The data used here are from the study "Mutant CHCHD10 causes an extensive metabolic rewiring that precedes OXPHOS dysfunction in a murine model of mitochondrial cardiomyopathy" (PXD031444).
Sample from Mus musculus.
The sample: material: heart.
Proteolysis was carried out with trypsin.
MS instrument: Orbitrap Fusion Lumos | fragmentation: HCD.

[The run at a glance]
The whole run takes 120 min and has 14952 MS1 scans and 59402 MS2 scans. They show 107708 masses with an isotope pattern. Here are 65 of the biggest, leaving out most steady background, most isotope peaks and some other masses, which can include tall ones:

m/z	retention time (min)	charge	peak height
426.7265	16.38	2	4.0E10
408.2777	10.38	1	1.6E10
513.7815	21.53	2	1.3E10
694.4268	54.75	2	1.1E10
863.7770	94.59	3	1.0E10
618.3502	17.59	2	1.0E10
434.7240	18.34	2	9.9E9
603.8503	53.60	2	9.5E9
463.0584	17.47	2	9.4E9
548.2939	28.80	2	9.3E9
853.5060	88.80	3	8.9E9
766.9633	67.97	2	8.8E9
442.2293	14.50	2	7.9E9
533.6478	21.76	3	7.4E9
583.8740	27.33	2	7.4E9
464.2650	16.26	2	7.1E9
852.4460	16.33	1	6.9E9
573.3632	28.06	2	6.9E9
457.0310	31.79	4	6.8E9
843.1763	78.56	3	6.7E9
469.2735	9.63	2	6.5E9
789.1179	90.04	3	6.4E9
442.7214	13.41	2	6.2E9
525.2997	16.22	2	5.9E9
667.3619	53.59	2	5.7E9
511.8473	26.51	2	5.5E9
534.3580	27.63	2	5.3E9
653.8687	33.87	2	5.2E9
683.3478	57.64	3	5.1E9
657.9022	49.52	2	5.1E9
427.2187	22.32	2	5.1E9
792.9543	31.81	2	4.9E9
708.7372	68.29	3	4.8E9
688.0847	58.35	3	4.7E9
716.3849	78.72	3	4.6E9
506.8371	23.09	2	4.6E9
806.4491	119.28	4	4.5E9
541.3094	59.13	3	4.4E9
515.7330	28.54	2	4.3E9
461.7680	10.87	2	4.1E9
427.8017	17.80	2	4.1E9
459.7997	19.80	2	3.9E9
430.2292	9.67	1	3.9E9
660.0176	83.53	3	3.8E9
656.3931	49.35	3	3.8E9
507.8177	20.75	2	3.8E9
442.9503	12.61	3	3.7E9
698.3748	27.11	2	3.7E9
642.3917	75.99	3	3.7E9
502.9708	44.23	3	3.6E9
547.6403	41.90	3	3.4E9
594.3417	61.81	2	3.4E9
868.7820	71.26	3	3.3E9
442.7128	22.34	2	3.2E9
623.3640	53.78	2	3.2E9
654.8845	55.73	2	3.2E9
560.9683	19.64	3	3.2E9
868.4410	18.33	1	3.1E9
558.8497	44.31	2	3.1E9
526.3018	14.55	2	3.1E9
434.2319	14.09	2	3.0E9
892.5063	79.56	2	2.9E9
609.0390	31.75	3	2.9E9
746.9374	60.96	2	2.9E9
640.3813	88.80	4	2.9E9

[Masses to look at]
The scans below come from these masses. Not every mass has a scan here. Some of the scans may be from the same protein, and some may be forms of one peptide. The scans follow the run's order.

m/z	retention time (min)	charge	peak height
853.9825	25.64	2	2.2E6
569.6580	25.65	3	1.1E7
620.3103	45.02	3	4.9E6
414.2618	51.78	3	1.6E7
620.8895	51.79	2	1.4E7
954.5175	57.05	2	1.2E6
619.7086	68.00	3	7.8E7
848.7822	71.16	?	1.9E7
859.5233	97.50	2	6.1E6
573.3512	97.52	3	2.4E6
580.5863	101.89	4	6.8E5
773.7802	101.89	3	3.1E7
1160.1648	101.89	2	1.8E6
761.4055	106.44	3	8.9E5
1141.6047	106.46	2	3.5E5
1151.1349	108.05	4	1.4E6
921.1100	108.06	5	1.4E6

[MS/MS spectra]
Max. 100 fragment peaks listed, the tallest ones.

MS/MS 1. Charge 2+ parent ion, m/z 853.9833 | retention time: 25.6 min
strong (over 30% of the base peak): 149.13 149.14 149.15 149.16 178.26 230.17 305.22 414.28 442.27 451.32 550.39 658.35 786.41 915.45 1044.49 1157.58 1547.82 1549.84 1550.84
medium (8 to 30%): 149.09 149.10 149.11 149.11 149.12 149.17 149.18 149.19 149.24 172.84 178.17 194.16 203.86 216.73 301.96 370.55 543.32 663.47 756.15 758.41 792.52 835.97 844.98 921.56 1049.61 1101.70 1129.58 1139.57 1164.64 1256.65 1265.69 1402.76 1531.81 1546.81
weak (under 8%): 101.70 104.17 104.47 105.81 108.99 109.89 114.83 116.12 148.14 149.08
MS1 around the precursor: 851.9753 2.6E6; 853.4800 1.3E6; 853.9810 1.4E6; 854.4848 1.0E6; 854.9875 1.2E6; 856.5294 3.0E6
Peak annotations: y1 +K(tmtpro) (451.32), y2 +V (550.39), y3 +L (663.47), y4 +E (792.52), y5 +E (921.56), y6 +Q (1049.61), y7 +D (1164.64), y8 +T (1265.69), b1 +(tmtpro)-H (442.27), b2 +T (543.32), b3 +D (658.35), b4 +Q (786.41), b5 +E (915.45), b6 +E (1044.49), b7 +L (1157.58), b8 +V (1256.65), b7-18 (1139.57), a1 (414.28), a4 (758.41), a7 (1129.58), prec-18^2 (844.98), tag ion (305.22)
Best hit: (tmtpro)-HTDQEELVK(tmtpro)
Confidence: 99%

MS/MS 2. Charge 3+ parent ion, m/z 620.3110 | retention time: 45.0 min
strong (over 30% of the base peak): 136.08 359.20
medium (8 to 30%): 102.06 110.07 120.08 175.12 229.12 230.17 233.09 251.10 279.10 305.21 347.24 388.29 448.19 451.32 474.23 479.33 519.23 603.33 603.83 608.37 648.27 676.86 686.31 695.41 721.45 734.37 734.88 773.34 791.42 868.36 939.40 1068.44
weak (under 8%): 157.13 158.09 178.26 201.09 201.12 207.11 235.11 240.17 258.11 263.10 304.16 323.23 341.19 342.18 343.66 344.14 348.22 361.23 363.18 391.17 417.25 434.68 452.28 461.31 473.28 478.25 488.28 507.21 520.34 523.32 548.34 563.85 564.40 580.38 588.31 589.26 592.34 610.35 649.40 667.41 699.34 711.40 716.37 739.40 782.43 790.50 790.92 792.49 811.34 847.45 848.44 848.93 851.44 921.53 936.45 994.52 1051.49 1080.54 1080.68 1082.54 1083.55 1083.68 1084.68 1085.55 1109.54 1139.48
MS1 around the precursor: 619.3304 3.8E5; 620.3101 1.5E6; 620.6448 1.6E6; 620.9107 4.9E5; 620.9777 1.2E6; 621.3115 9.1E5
Peak annotations: none made
Best hit: none found

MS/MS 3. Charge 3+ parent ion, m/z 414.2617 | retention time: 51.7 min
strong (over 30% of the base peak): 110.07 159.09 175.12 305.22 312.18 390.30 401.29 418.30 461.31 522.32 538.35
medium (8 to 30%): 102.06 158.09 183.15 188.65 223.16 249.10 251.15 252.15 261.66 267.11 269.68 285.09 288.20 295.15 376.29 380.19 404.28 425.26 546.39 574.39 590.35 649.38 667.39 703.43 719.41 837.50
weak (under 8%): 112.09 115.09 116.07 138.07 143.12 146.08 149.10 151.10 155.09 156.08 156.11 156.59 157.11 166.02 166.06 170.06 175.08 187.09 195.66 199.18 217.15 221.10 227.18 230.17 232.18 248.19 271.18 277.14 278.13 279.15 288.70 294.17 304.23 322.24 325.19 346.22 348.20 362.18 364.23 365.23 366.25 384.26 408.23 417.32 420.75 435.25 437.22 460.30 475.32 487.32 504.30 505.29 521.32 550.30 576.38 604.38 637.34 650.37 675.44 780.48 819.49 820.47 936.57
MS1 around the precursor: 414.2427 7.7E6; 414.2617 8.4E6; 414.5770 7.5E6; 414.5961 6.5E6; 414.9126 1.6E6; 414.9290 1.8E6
Peak annotations: y1 +R (175.12), y2 +L (288.20), y3 +L (401.29), y4 +H (538.35), y4^2 (269.68), y5 +E (667.39), y6 +I (780.48), y7 +G (837.50), b1 +(tmtpro)-V (404.28), b2 +G (461.31), b3 +I (574.39), b4 +E (703.43), b5^2 +H (420.75), y1-18 (157.11), y1-17 (158.09), y2-17 (271.18), y3-17 (384.26), y4-17 (521.32), y5-18 (649.38), y5-18^2 (325.19), y7-18 (819.49), y7-17 (820.47), a1 (376.29), a3 (546.39), a4 (675.44), LL-28 internal (199.18), HL-28 internal (223.16), LL internal (227.18), EH-18 internal (249.10), HL internal (251.15), EH internal (267.11), IEH-18 internal (362.18), HLL internal (364.23), IEH internal (380.19), GIEH internal (437.22), immonium E (102.06), immonium H (110.07), immonium R-17 (112.09), tag ion (305.22)
Best hit: (tmtpro)-VGIEHLLR
Confidence: 99%
Likely also present: (tmtpro)-IWDPIHR [z=3] - y2 (312.18), y3 (425.26), y4 (522.32), b2 (604.38), y5 (637.34), b3 (719.41)

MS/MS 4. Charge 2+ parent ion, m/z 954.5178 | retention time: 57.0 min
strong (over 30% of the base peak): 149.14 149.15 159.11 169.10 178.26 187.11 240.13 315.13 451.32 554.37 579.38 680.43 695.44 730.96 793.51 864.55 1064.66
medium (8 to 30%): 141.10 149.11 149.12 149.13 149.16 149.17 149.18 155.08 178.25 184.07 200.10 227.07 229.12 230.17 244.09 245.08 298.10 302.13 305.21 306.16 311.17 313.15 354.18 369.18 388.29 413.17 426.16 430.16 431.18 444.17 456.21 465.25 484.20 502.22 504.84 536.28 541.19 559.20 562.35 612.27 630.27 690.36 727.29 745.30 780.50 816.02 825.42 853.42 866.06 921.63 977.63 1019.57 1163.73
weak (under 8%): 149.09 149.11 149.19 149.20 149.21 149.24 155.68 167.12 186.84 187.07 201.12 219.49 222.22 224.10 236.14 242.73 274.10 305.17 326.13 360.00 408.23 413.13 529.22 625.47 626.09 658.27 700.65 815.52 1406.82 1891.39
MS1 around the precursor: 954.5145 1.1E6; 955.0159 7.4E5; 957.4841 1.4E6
Peak annotations: y1 +K(tmtpro) (451.32), y2 +Q (579.38), y3 +T (680.43), y4 +L (793.51), y5 +A (864.55), y6 +L (977.63), y7 +S (1064.66), y8 +V (1163.73), y10 +QD (1406.82), b2 +SV (187.11), b4 +ED (431.18), b5 +A (502.22), b6 +Q (630.27), b7 +D (745.30), y2-17 (562.35), b2-18 (169.10), b4-18 (413.17), b5-18 (484.20), b6-18 (612.27), b7-18 (727.29), a2 (159.11), DVS internal (302.13), DAQ internal (315.13), DAQD internal (430.16), EDAQ internal (444.17), tag ion (305.21)
Best hit: SVEDAQDVSLALTQK(tmtpro)
Confidence: 99%

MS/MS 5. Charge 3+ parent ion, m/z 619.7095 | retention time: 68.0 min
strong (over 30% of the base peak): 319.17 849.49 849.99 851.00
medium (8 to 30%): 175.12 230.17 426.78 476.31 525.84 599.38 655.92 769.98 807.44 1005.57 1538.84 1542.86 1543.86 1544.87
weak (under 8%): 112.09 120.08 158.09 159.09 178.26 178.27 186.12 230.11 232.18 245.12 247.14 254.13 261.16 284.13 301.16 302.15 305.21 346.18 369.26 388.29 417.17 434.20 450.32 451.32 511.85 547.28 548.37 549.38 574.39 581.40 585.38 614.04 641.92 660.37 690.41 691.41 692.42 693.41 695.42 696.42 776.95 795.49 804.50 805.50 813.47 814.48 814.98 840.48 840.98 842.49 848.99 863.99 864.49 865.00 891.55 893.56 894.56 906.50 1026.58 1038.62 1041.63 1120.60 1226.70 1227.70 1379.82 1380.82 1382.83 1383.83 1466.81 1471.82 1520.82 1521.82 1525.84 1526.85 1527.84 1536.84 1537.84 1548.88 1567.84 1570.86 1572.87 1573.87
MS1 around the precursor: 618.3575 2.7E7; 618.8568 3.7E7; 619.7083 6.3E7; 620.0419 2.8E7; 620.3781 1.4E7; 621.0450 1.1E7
Peak annotations: y1 +R (175.12), y3 +GS (319.17), y4 +D (434.20), y5 +I (547.28), y6 +L (660.37), y7 +F (807.44), y8 +V (906.50), y9 +V (1005.57), y10 +D (1120.60), b1^2 +(tmtpro)-K(tmtpro) (369.26), b2^2 +D (426.78), b3^2 +V (476.31), b4^2 +V (525.84), b5^2 +F (599.38), b6^2 +L (655.92), b8^2 +ID (769.98), y1-17 (158.09), y2-17 (245.12), y3-18 (301.16), y3-17 (302.15), y4-17 (417.17), prec-17^3 (614.04), immonium R-17 (112.09), immonium F (120.08), tag ion (305.21)
Best hit: (tmtpro)-K(tmtpro)DVVFLIDGSR
Confidence: 99%

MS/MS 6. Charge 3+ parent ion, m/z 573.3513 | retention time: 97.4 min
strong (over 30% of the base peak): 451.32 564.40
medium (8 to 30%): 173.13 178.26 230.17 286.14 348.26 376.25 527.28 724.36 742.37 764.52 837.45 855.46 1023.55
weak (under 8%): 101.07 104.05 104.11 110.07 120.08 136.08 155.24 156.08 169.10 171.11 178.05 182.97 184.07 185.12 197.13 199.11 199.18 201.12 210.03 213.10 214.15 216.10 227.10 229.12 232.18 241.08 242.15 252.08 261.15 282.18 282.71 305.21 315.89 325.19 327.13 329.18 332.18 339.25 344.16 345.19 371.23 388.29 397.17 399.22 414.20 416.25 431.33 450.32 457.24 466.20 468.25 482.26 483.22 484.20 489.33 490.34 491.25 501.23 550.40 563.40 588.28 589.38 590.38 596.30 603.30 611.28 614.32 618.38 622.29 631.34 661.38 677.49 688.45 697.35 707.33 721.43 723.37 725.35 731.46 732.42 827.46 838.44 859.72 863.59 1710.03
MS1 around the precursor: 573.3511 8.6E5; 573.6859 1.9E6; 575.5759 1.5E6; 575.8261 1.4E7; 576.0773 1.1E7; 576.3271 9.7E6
Peak annotations: y1 +K(tmtpro) (451.32), y2 +L (564.40), y2^2 (282.71), y3 +L (677.49), y3^2 (339.25), y4 +S (764.52), y5 +V (863.59), b2 +IG (171.11), b3 +D (286.14), b4 +L (399.22), b5 +Q (527.28), b6 +S (614.32), b7 +Q (742.37), b8 +I (855.46), b6-18 (596.30), b7-18 (724.36), b7-17 (725.35), b8-18 (837.45), b8-17 (838.44), b10-18 (1023.55), a4 (371.23), a8 (827.46), SL-28 internal (173.13), SL internal (201.12), LQ-28 internal (214.15), QS internal (216.10), DL internal (229.12), LQ internal (242.15), LQS internal (329.18), QSQ internal (344.16), GDLQ internal (414.20), LQSQ internal (457.24), immonium Q (101.07), tag ion (305.21)
Best hit: IGDLQSQIVSLLK(tmtpro)
Confidence: 99%

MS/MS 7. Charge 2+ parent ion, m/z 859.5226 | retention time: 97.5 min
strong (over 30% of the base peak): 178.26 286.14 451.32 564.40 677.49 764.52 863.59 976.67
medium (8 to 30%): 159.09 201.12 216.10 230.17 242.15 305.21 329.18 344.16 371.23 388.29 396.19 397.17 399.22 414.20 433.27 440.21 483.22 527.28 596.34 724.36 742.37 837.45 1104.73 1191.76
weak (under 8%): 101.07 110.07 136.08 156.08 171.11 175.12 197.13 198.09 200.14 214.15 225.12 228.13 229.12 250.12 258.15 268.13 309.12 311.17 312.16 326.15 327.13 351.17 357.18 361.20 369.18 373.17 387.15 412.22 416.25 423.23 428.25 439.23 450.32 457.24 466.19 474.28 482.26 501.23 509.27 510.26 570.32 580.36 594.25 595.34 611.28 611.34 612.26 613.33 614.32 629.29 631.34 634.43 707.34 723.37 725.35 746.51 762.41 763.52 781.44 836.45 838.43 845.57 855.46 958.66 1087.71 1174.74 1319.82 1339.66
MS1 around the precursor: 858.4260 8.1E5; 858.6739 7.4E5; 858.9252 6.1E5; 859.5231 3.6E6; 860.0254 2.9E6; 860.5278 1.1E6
The same neutral mass as scan 6, at another charge and at about the same time. Shared peaks include that scan's b6, b7, b8, y1, y2, y3, y4 and y5.
Peak annotations: y1 +K(tmtpro) (451.32), y2 +L (564.40), y3 +L (677.49), y4 +S (764.52), y5 +V (863.59), y6 +I (976.67), y7 +Q (1104.73), y8 +S (1191.76), y9 +Q (1319.82), b2 +IG (171.11), b3 +D (286.14), b4 +L (399.22), b5 +Q (527.28), b6 +S (614.32), b7 +Q (742.37), b8 +I (855.46), y4-18 (746.51), y5-18 (845.57), y6-18 (958.66), y7-17 (1087.71), y8-17 (1174.74), b3-18 (268.13), b5-18 (509.27), b5-17 (510.26), b7-18 (724.36), b7-17 (725.35), b8-18 (837.45), b8-17 (838.43), a3 (258.15), a4 (371.23), QS-18 internal (198.09), SL internal (201.12), LQ-28 internal (214.15), QS internal (216.10), DL internal (229.12), LQ internal (242.15), LQS-18 internal (311.17), QSQ-18 internal (326.15), LQS internal (329.18), QSQ internal (344.16), DLQ internal (357.18), GDLQ internal (414.20), SQIV internal (428.25), LQSQ internal (457.24), immonium Q (101.07), tag ion (305.21)
Best hit: IGDLQSQIVSLLK(tmtpro)
Confidence: 99%

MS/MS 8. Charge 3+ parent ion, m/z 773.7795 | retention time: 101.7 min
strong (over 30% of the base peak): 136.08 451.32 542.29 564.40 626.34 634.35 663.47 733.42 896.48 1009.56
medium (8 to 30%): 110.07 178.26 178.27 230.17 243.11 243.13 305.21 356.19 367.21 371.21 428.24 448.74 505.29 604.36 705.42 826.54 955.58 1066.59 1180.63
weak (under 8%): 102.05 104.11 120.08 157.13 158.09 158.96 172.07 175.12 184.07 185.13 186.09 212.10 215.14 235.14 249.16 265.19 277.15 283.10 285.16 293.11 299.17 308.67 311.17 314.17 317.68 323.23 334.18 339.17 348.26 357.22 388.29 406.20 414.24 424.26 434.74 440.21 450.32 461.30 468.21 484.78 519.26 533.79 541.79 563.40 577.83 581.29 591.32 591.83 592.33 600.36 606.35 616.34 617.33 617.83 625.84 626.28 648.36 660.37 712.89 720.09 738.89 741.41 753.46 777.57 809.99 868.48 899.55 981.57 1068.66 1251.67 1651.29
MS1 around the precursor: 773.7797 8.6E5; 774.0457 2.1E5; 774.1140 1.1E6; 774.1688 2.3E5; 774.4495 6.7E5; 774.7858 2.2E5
Peak annotations: y1 +K(tmtpro) (451.32), y2 +L (564.40), y3 +V (663.47), y4 +Y (826.54), y5 +E (955.58), y6 +L (1068.66), b4 (634.35), b5 +V (733.42), b6 +Y (896.48), b7 +I (1009.56), b8 +G (1066.59), b9 +N (1180.63), b10 +A (1251.67), b4-18 (616.34), a4 (606.35), a5 (705.42), a6 (868.48), a7 (981.57), AL-28 internal (157.13), NA-28 internal (158.09), GN internal (172.07), AL internal (185.13), NA internal (186.09), LE-28 internal (215.14), GNA internal (243.11), LE internal (243.13), YI-28 internal (249.16), YI internal (277.15), IGN internal (285.16), EY internal (293.11), NAL internal (299.17), ALE internal (314.17), YIG internal (334.18), IGNA internal (356.19), LEY internal (406.20), immonium E (102.05), immonium Y (136.08), tag ion (305.21)
Best hit: (tmtpro)-GGSQVYIGNALEYVLK(tmtpro)
Confidence: 99%

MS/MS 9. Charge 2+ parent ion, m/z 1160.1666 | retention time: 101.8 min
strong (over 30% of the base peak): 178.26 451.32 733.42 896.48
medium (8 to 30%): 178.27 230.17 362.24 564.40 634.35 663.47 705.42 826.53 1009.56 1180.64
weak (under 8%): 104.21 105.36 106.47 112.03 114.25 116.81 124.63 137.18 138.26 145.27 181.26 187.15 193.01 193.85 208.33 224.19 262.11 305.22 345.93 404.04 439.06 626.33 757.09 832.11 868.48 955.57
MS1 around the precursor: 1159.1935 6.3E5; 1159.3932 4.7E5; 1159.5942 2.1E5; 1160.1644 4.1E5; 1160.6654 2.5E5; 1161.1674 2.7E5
Same neutral mass as scan 8, at another charge and at about the same time. Shared peaks include that scan's b6, b7, b9, y1, y2, y3, y4 and y5.
Peak annotations: y1 +K(tmtpro) (451.32), y2 +L (564.40), y3 +V (663.47), y4 +Y (826.53), y5 +E (955.57), b1 +(tmtpro)-G (362.24), b4 +GSQ (634.35), b5 +V (733.42), b6 +Y (896.48), b7 +I (1009.56), b9 +GN (1180.64), a5 (705.42), a6 (868.48), tag ion (305.22)
Best hit: (tmtpro)-GGSQVYIGNALEYVLK(tmtpro)
Confidence: 99%

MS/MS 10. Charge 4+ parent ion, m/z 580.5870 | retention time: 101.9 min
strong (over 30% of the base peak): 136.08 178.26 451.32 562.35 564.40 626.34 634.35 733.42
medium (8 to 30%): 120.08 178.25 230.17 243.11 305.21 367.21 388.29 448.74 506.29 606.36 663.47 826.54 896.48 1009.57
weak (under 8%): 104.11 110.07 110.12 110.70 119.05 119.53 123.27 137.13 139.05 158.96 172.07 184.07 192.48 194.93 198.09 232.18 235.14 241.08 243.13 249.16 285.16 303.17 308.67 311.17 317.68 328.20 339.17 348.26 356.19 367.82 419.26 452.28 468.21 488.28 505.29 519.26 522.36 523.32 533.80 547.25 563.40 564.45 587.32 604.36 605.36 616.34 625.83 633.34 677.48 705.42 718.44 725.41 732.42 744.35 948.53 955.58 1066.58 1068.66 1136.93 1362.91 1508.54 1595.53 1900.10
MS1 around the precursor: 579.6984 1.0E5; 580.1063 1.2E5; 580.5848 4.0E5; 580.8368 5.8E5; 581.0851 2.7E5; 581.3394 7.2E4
Same neutral mass as scan 9, in a different charge state and at about the same time. Recurring here: that scan's b5, b6, b7, y1, y2, y3, y4 and y5.
Peak annotations: y1 +K(tmtpro) (451.32), y2 +L (564.40), y3 +V (663.47), y4 +Y (826.54), y5 +E (955.58), y6 +L (1068.66), b2 +(tmtpro)-GG (419.26), b3 +S (506.29), b4 +Q (634.35), b5 +V (733.42), b6 +Y (896.48), b7 +I (1009.57), b8 +G (1066.58), b3-18 (488.28), b4-18 (616.34), a4 (606.36), a5 (705.42), GN internal (172.07), GNA internal (243.11), LE internal (243.13), IGN internal (285.16), IGNA internal (356.19), immonium Y (136.08), tag ion (305.21)
Best hit: (tmtpro)-GGSQVYIGNALEYVLK(tmtpro)
Confidence: 99%

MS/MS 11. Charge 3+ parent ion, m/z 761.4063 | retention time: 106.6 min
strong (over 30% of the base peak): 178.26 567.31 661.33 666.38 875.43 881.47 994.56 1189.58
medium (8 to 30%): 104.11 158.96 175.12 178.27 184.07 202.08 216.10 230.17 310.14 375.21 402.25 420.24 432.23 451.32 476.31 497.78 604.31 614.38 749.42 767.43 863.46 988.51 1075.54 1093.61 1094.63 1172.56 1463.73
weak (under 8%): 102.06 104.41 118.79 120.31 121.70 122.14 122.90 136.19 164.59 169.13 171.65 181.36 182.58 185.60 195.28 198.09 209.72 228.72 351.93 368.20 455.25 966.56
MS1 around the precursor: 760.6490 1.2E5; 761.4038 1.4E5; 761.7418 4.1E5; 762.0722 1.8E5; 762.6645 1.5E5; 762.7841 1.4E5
Peak annotations: y1 +R (175.12), y3 +NI (402.25), y5 +SD (604.31), y6 +G (661.33), y8 +DV (875.43), y9 +L (988.51), y10 +S (1075.54), y11 +N (1189.58), b1 +(tmtpro)-D (420.24), b2 +F (567.31), b3 +V (666.38), b4 +T (767.43), b5 +N (881.47), b6 +L (994.56), b7 +V (1093.61), y11-17 (1172.56), b4-18 (749.42), b5-18 (863.46), a6 (966.56), NS-18 internal (184.07), TN-18 internal (198.09), NS internal (202.08), TN internal (216.10)
Best hit: (tmtpro)-DFVTNLVNSLDVGSDNIR
Confidence: 99%

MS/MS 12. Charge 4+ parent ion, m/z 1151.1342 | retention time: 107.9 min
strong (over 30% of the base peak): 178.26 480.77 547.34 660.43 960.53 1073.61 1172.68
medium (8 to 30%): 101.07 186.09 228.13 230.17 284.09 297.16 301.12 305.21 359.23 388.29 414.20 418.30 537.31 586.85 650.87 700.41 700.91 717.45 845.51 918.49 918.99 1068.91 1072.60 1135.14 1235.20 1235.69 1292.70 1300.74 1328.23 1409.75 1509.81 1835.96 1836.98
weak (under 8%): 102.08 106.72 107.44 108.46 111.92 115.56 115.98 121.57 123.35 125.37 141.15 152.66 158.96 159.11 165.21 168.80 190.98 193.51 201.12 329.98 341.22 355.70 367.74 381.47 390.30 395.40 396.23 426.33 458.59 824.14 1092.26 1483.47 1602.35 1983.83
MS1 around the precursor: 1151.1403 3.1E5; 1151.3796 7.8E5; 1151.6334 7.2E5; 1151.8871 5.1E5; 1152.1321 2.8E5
Peak annotations: y6 (1072.60), y7^3 +N (396.23), y12 (1835.96), y12^2 (918.49), b1 +(tmtpro)-L (418.30), b2 +E (547.34), b3 +I (660.43), b4 +G (717.45), b5 +Q (845.51), b6 +D (960.53), b7 +L (1073.61), b8 +V (1172.68), b9 +Q (1300.74), a1 (390.30), GQD internal (301.12), LVQ internal (341.22), IGQD internal (414.20), immonium Q (101.07), tag ion (305.21), y12^2 13C (918.99)
Best hit: (tmtpro)-LEIGQDLVQVSVAQYADTVK(tmtpro)PEFYLNSYTNK(tmtpro)R
Confidence: 90%

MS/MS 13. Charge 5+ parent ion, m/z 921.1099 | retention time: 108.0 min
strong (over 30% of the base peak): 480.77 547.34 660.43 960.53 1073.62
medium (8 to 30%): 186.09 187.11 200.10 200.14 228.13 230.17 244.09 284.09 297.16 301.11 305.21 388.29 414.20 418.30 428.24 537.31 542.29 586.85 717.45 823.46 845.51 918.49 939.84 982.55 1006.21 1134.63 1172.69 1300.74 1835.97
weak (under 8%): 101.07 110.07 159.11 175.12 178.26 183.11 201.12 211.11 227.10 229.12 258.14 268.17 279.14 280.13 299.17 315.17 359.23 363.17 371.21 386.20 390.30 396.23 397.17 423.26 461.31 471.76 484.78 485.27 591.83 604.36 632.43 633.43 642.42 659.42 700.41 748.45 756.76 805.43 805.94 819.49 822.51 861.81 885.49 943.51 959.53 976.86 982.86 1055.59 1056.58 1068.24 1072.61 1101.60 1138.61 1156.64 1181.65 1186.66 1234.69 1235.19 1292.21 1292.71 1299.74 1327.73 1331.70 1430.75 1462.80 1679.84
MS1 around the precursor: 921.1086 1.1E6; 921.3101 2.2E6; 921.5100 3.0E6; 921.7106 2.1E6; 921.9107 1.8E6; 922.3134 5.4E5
The same neutral mass as scan 12, at another charge and at about the same time. Shared peaks include scan 12's b6, b7, b8, b9, y6, y7^3, y12 and y12^2.
Peak annotations: y1 +R (175.12), y4 +TNK(tmtpro) (822.51), y6 +SY (1072.61), y7 +N (1186.66), y7^3 (396.23), y8 +L (1299.74), y9 +Y (1462.80), y10^2 +F (805.43), y12 +PE (1835.97), y12^2 (918.49), y13^2 +K(tmtpro) (1134.63), y13^3 (756.76), y15^2 +TV (1234.69), y15^3 (823.46), y16^2 +D (1292.21), y16^3 (861.81), y17^2 +A (1327.73), y17^3 (885.49), y18^3 +Y (939.84), y20^3 +AQ (1006.21), y22^3 +SV (1068.24), b1 +(tmtpro)-L (418.30), b2 +E (547.34), b3 +I (660.43), b4 +G (717.45), b5 +Q (845.51), b6 +D (960.53), b7 +L (1073.62), b8 +V (1172.69), b9 +Q (1300.74), y5-17^2 (484.78), b3-18 (642.42), b6-17 (943.51), a1 (390.30), a3 (632.43), VS-28 internal (159.11), TV-18 internal (183.11), GQ internal (186.09), VS internal (187.11), AQ internal (200.10), VQ-28 internal (200.14), TV internal (201.12), PE internal (227.10), VQ internal (228.13), DL internal (229.12), QD internal (244.09), SVA internal (258.14), QVS-18 internal (297.16), IGQ internal (299.17), GQD internal (301.11), QVS internal (315.17), AQY internal (363.17), SVAQ internal (386.20), IGQD internal (414.20), TVK(tmtpro) internal (633.43), DTVK(tmtpro) internal (748.45), immonium Q (101.07), tag ion (305.21), y10^2 13C (805.94), y15^2 13C (1235.19), y16^2 13C (1292.71)
Best hit: (tmtpro)-LEIGQDLVQVSVAQYADTVK(tmtpro)PEFYLNSYTNK(tmtpro)R
Confidence: 99%

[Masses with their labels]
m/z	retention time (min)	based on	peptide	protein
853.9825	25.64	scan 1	(tmtpro)-HTDQEELVK(tmtpro)	Col6a3
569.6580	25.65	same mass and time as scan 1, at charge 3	(tmtpro)-HTDQEELVK(tmtpro)	Col6a3
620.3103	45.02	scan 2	unlabelled	-
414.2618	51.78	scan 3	(tmtpro)-VGIEHLLR	Col6a3
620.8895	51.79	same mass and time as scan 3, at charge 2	(tmtpro)-VGIEHLLR	Col6a3
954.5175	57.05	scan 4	SVEDAQDVSLALTQK(tmtpro)	Col6a3
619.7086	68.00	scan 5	(tmtpro)-K(tmtpro)DVVFLIDGSR	Col6a3
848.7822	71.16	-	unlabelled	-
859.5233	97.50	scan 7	IGDLQSQIVSLLK(tmtpro)	Col6a3
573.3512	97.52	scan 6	IGDLQSQIVSLLK(tmtpro)	Col6a3
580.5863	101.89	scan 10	(tmtpro)-GGSQVYIGNALEYVLK(tmtpro)	Col6a3
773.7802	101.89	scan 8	(tmtpro)-GGSQVYIGNALEYVLK(tmtpro)	Col6a3
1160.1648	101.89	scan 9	(tmtpro)-GGSQVYIGNALEYVLK(tmtpro)	Col6a3
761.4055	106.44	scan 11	(tmtpro)-DFVTNLVNSLDVGSDNIR	Col6a3
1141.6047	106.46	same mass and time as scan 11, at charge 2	(tmtpro)-DFVTNLVNSLDVGSDNIR	Col6a3
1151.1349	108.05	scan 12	(tmtpro)-LEIGQDLVQVSVAQYADTVK(tmtpro)PEFYLNSYTNK(tmtpro)R	Col6a3
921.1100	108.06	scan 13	(tmtpro)-LEIGQDLVQVSVAQYADTVK(tmtpro)PEFYLNSYTNK(tmtpro)R	Col6a3

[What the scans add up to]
- Scans 1, 3, 4, 5, 6, 7, 8, 9, 10, 11, 12 and 13: 8 peptides of Collagen alpha-3(VI) chain (Col6a3, E9PWQ3). These scans cover residues 474-505, 659-676, 1001-1013, 1229-1239, 1303-1318, 1369-1377, 1718-1725 and 1752-1766 of its 3284 residues.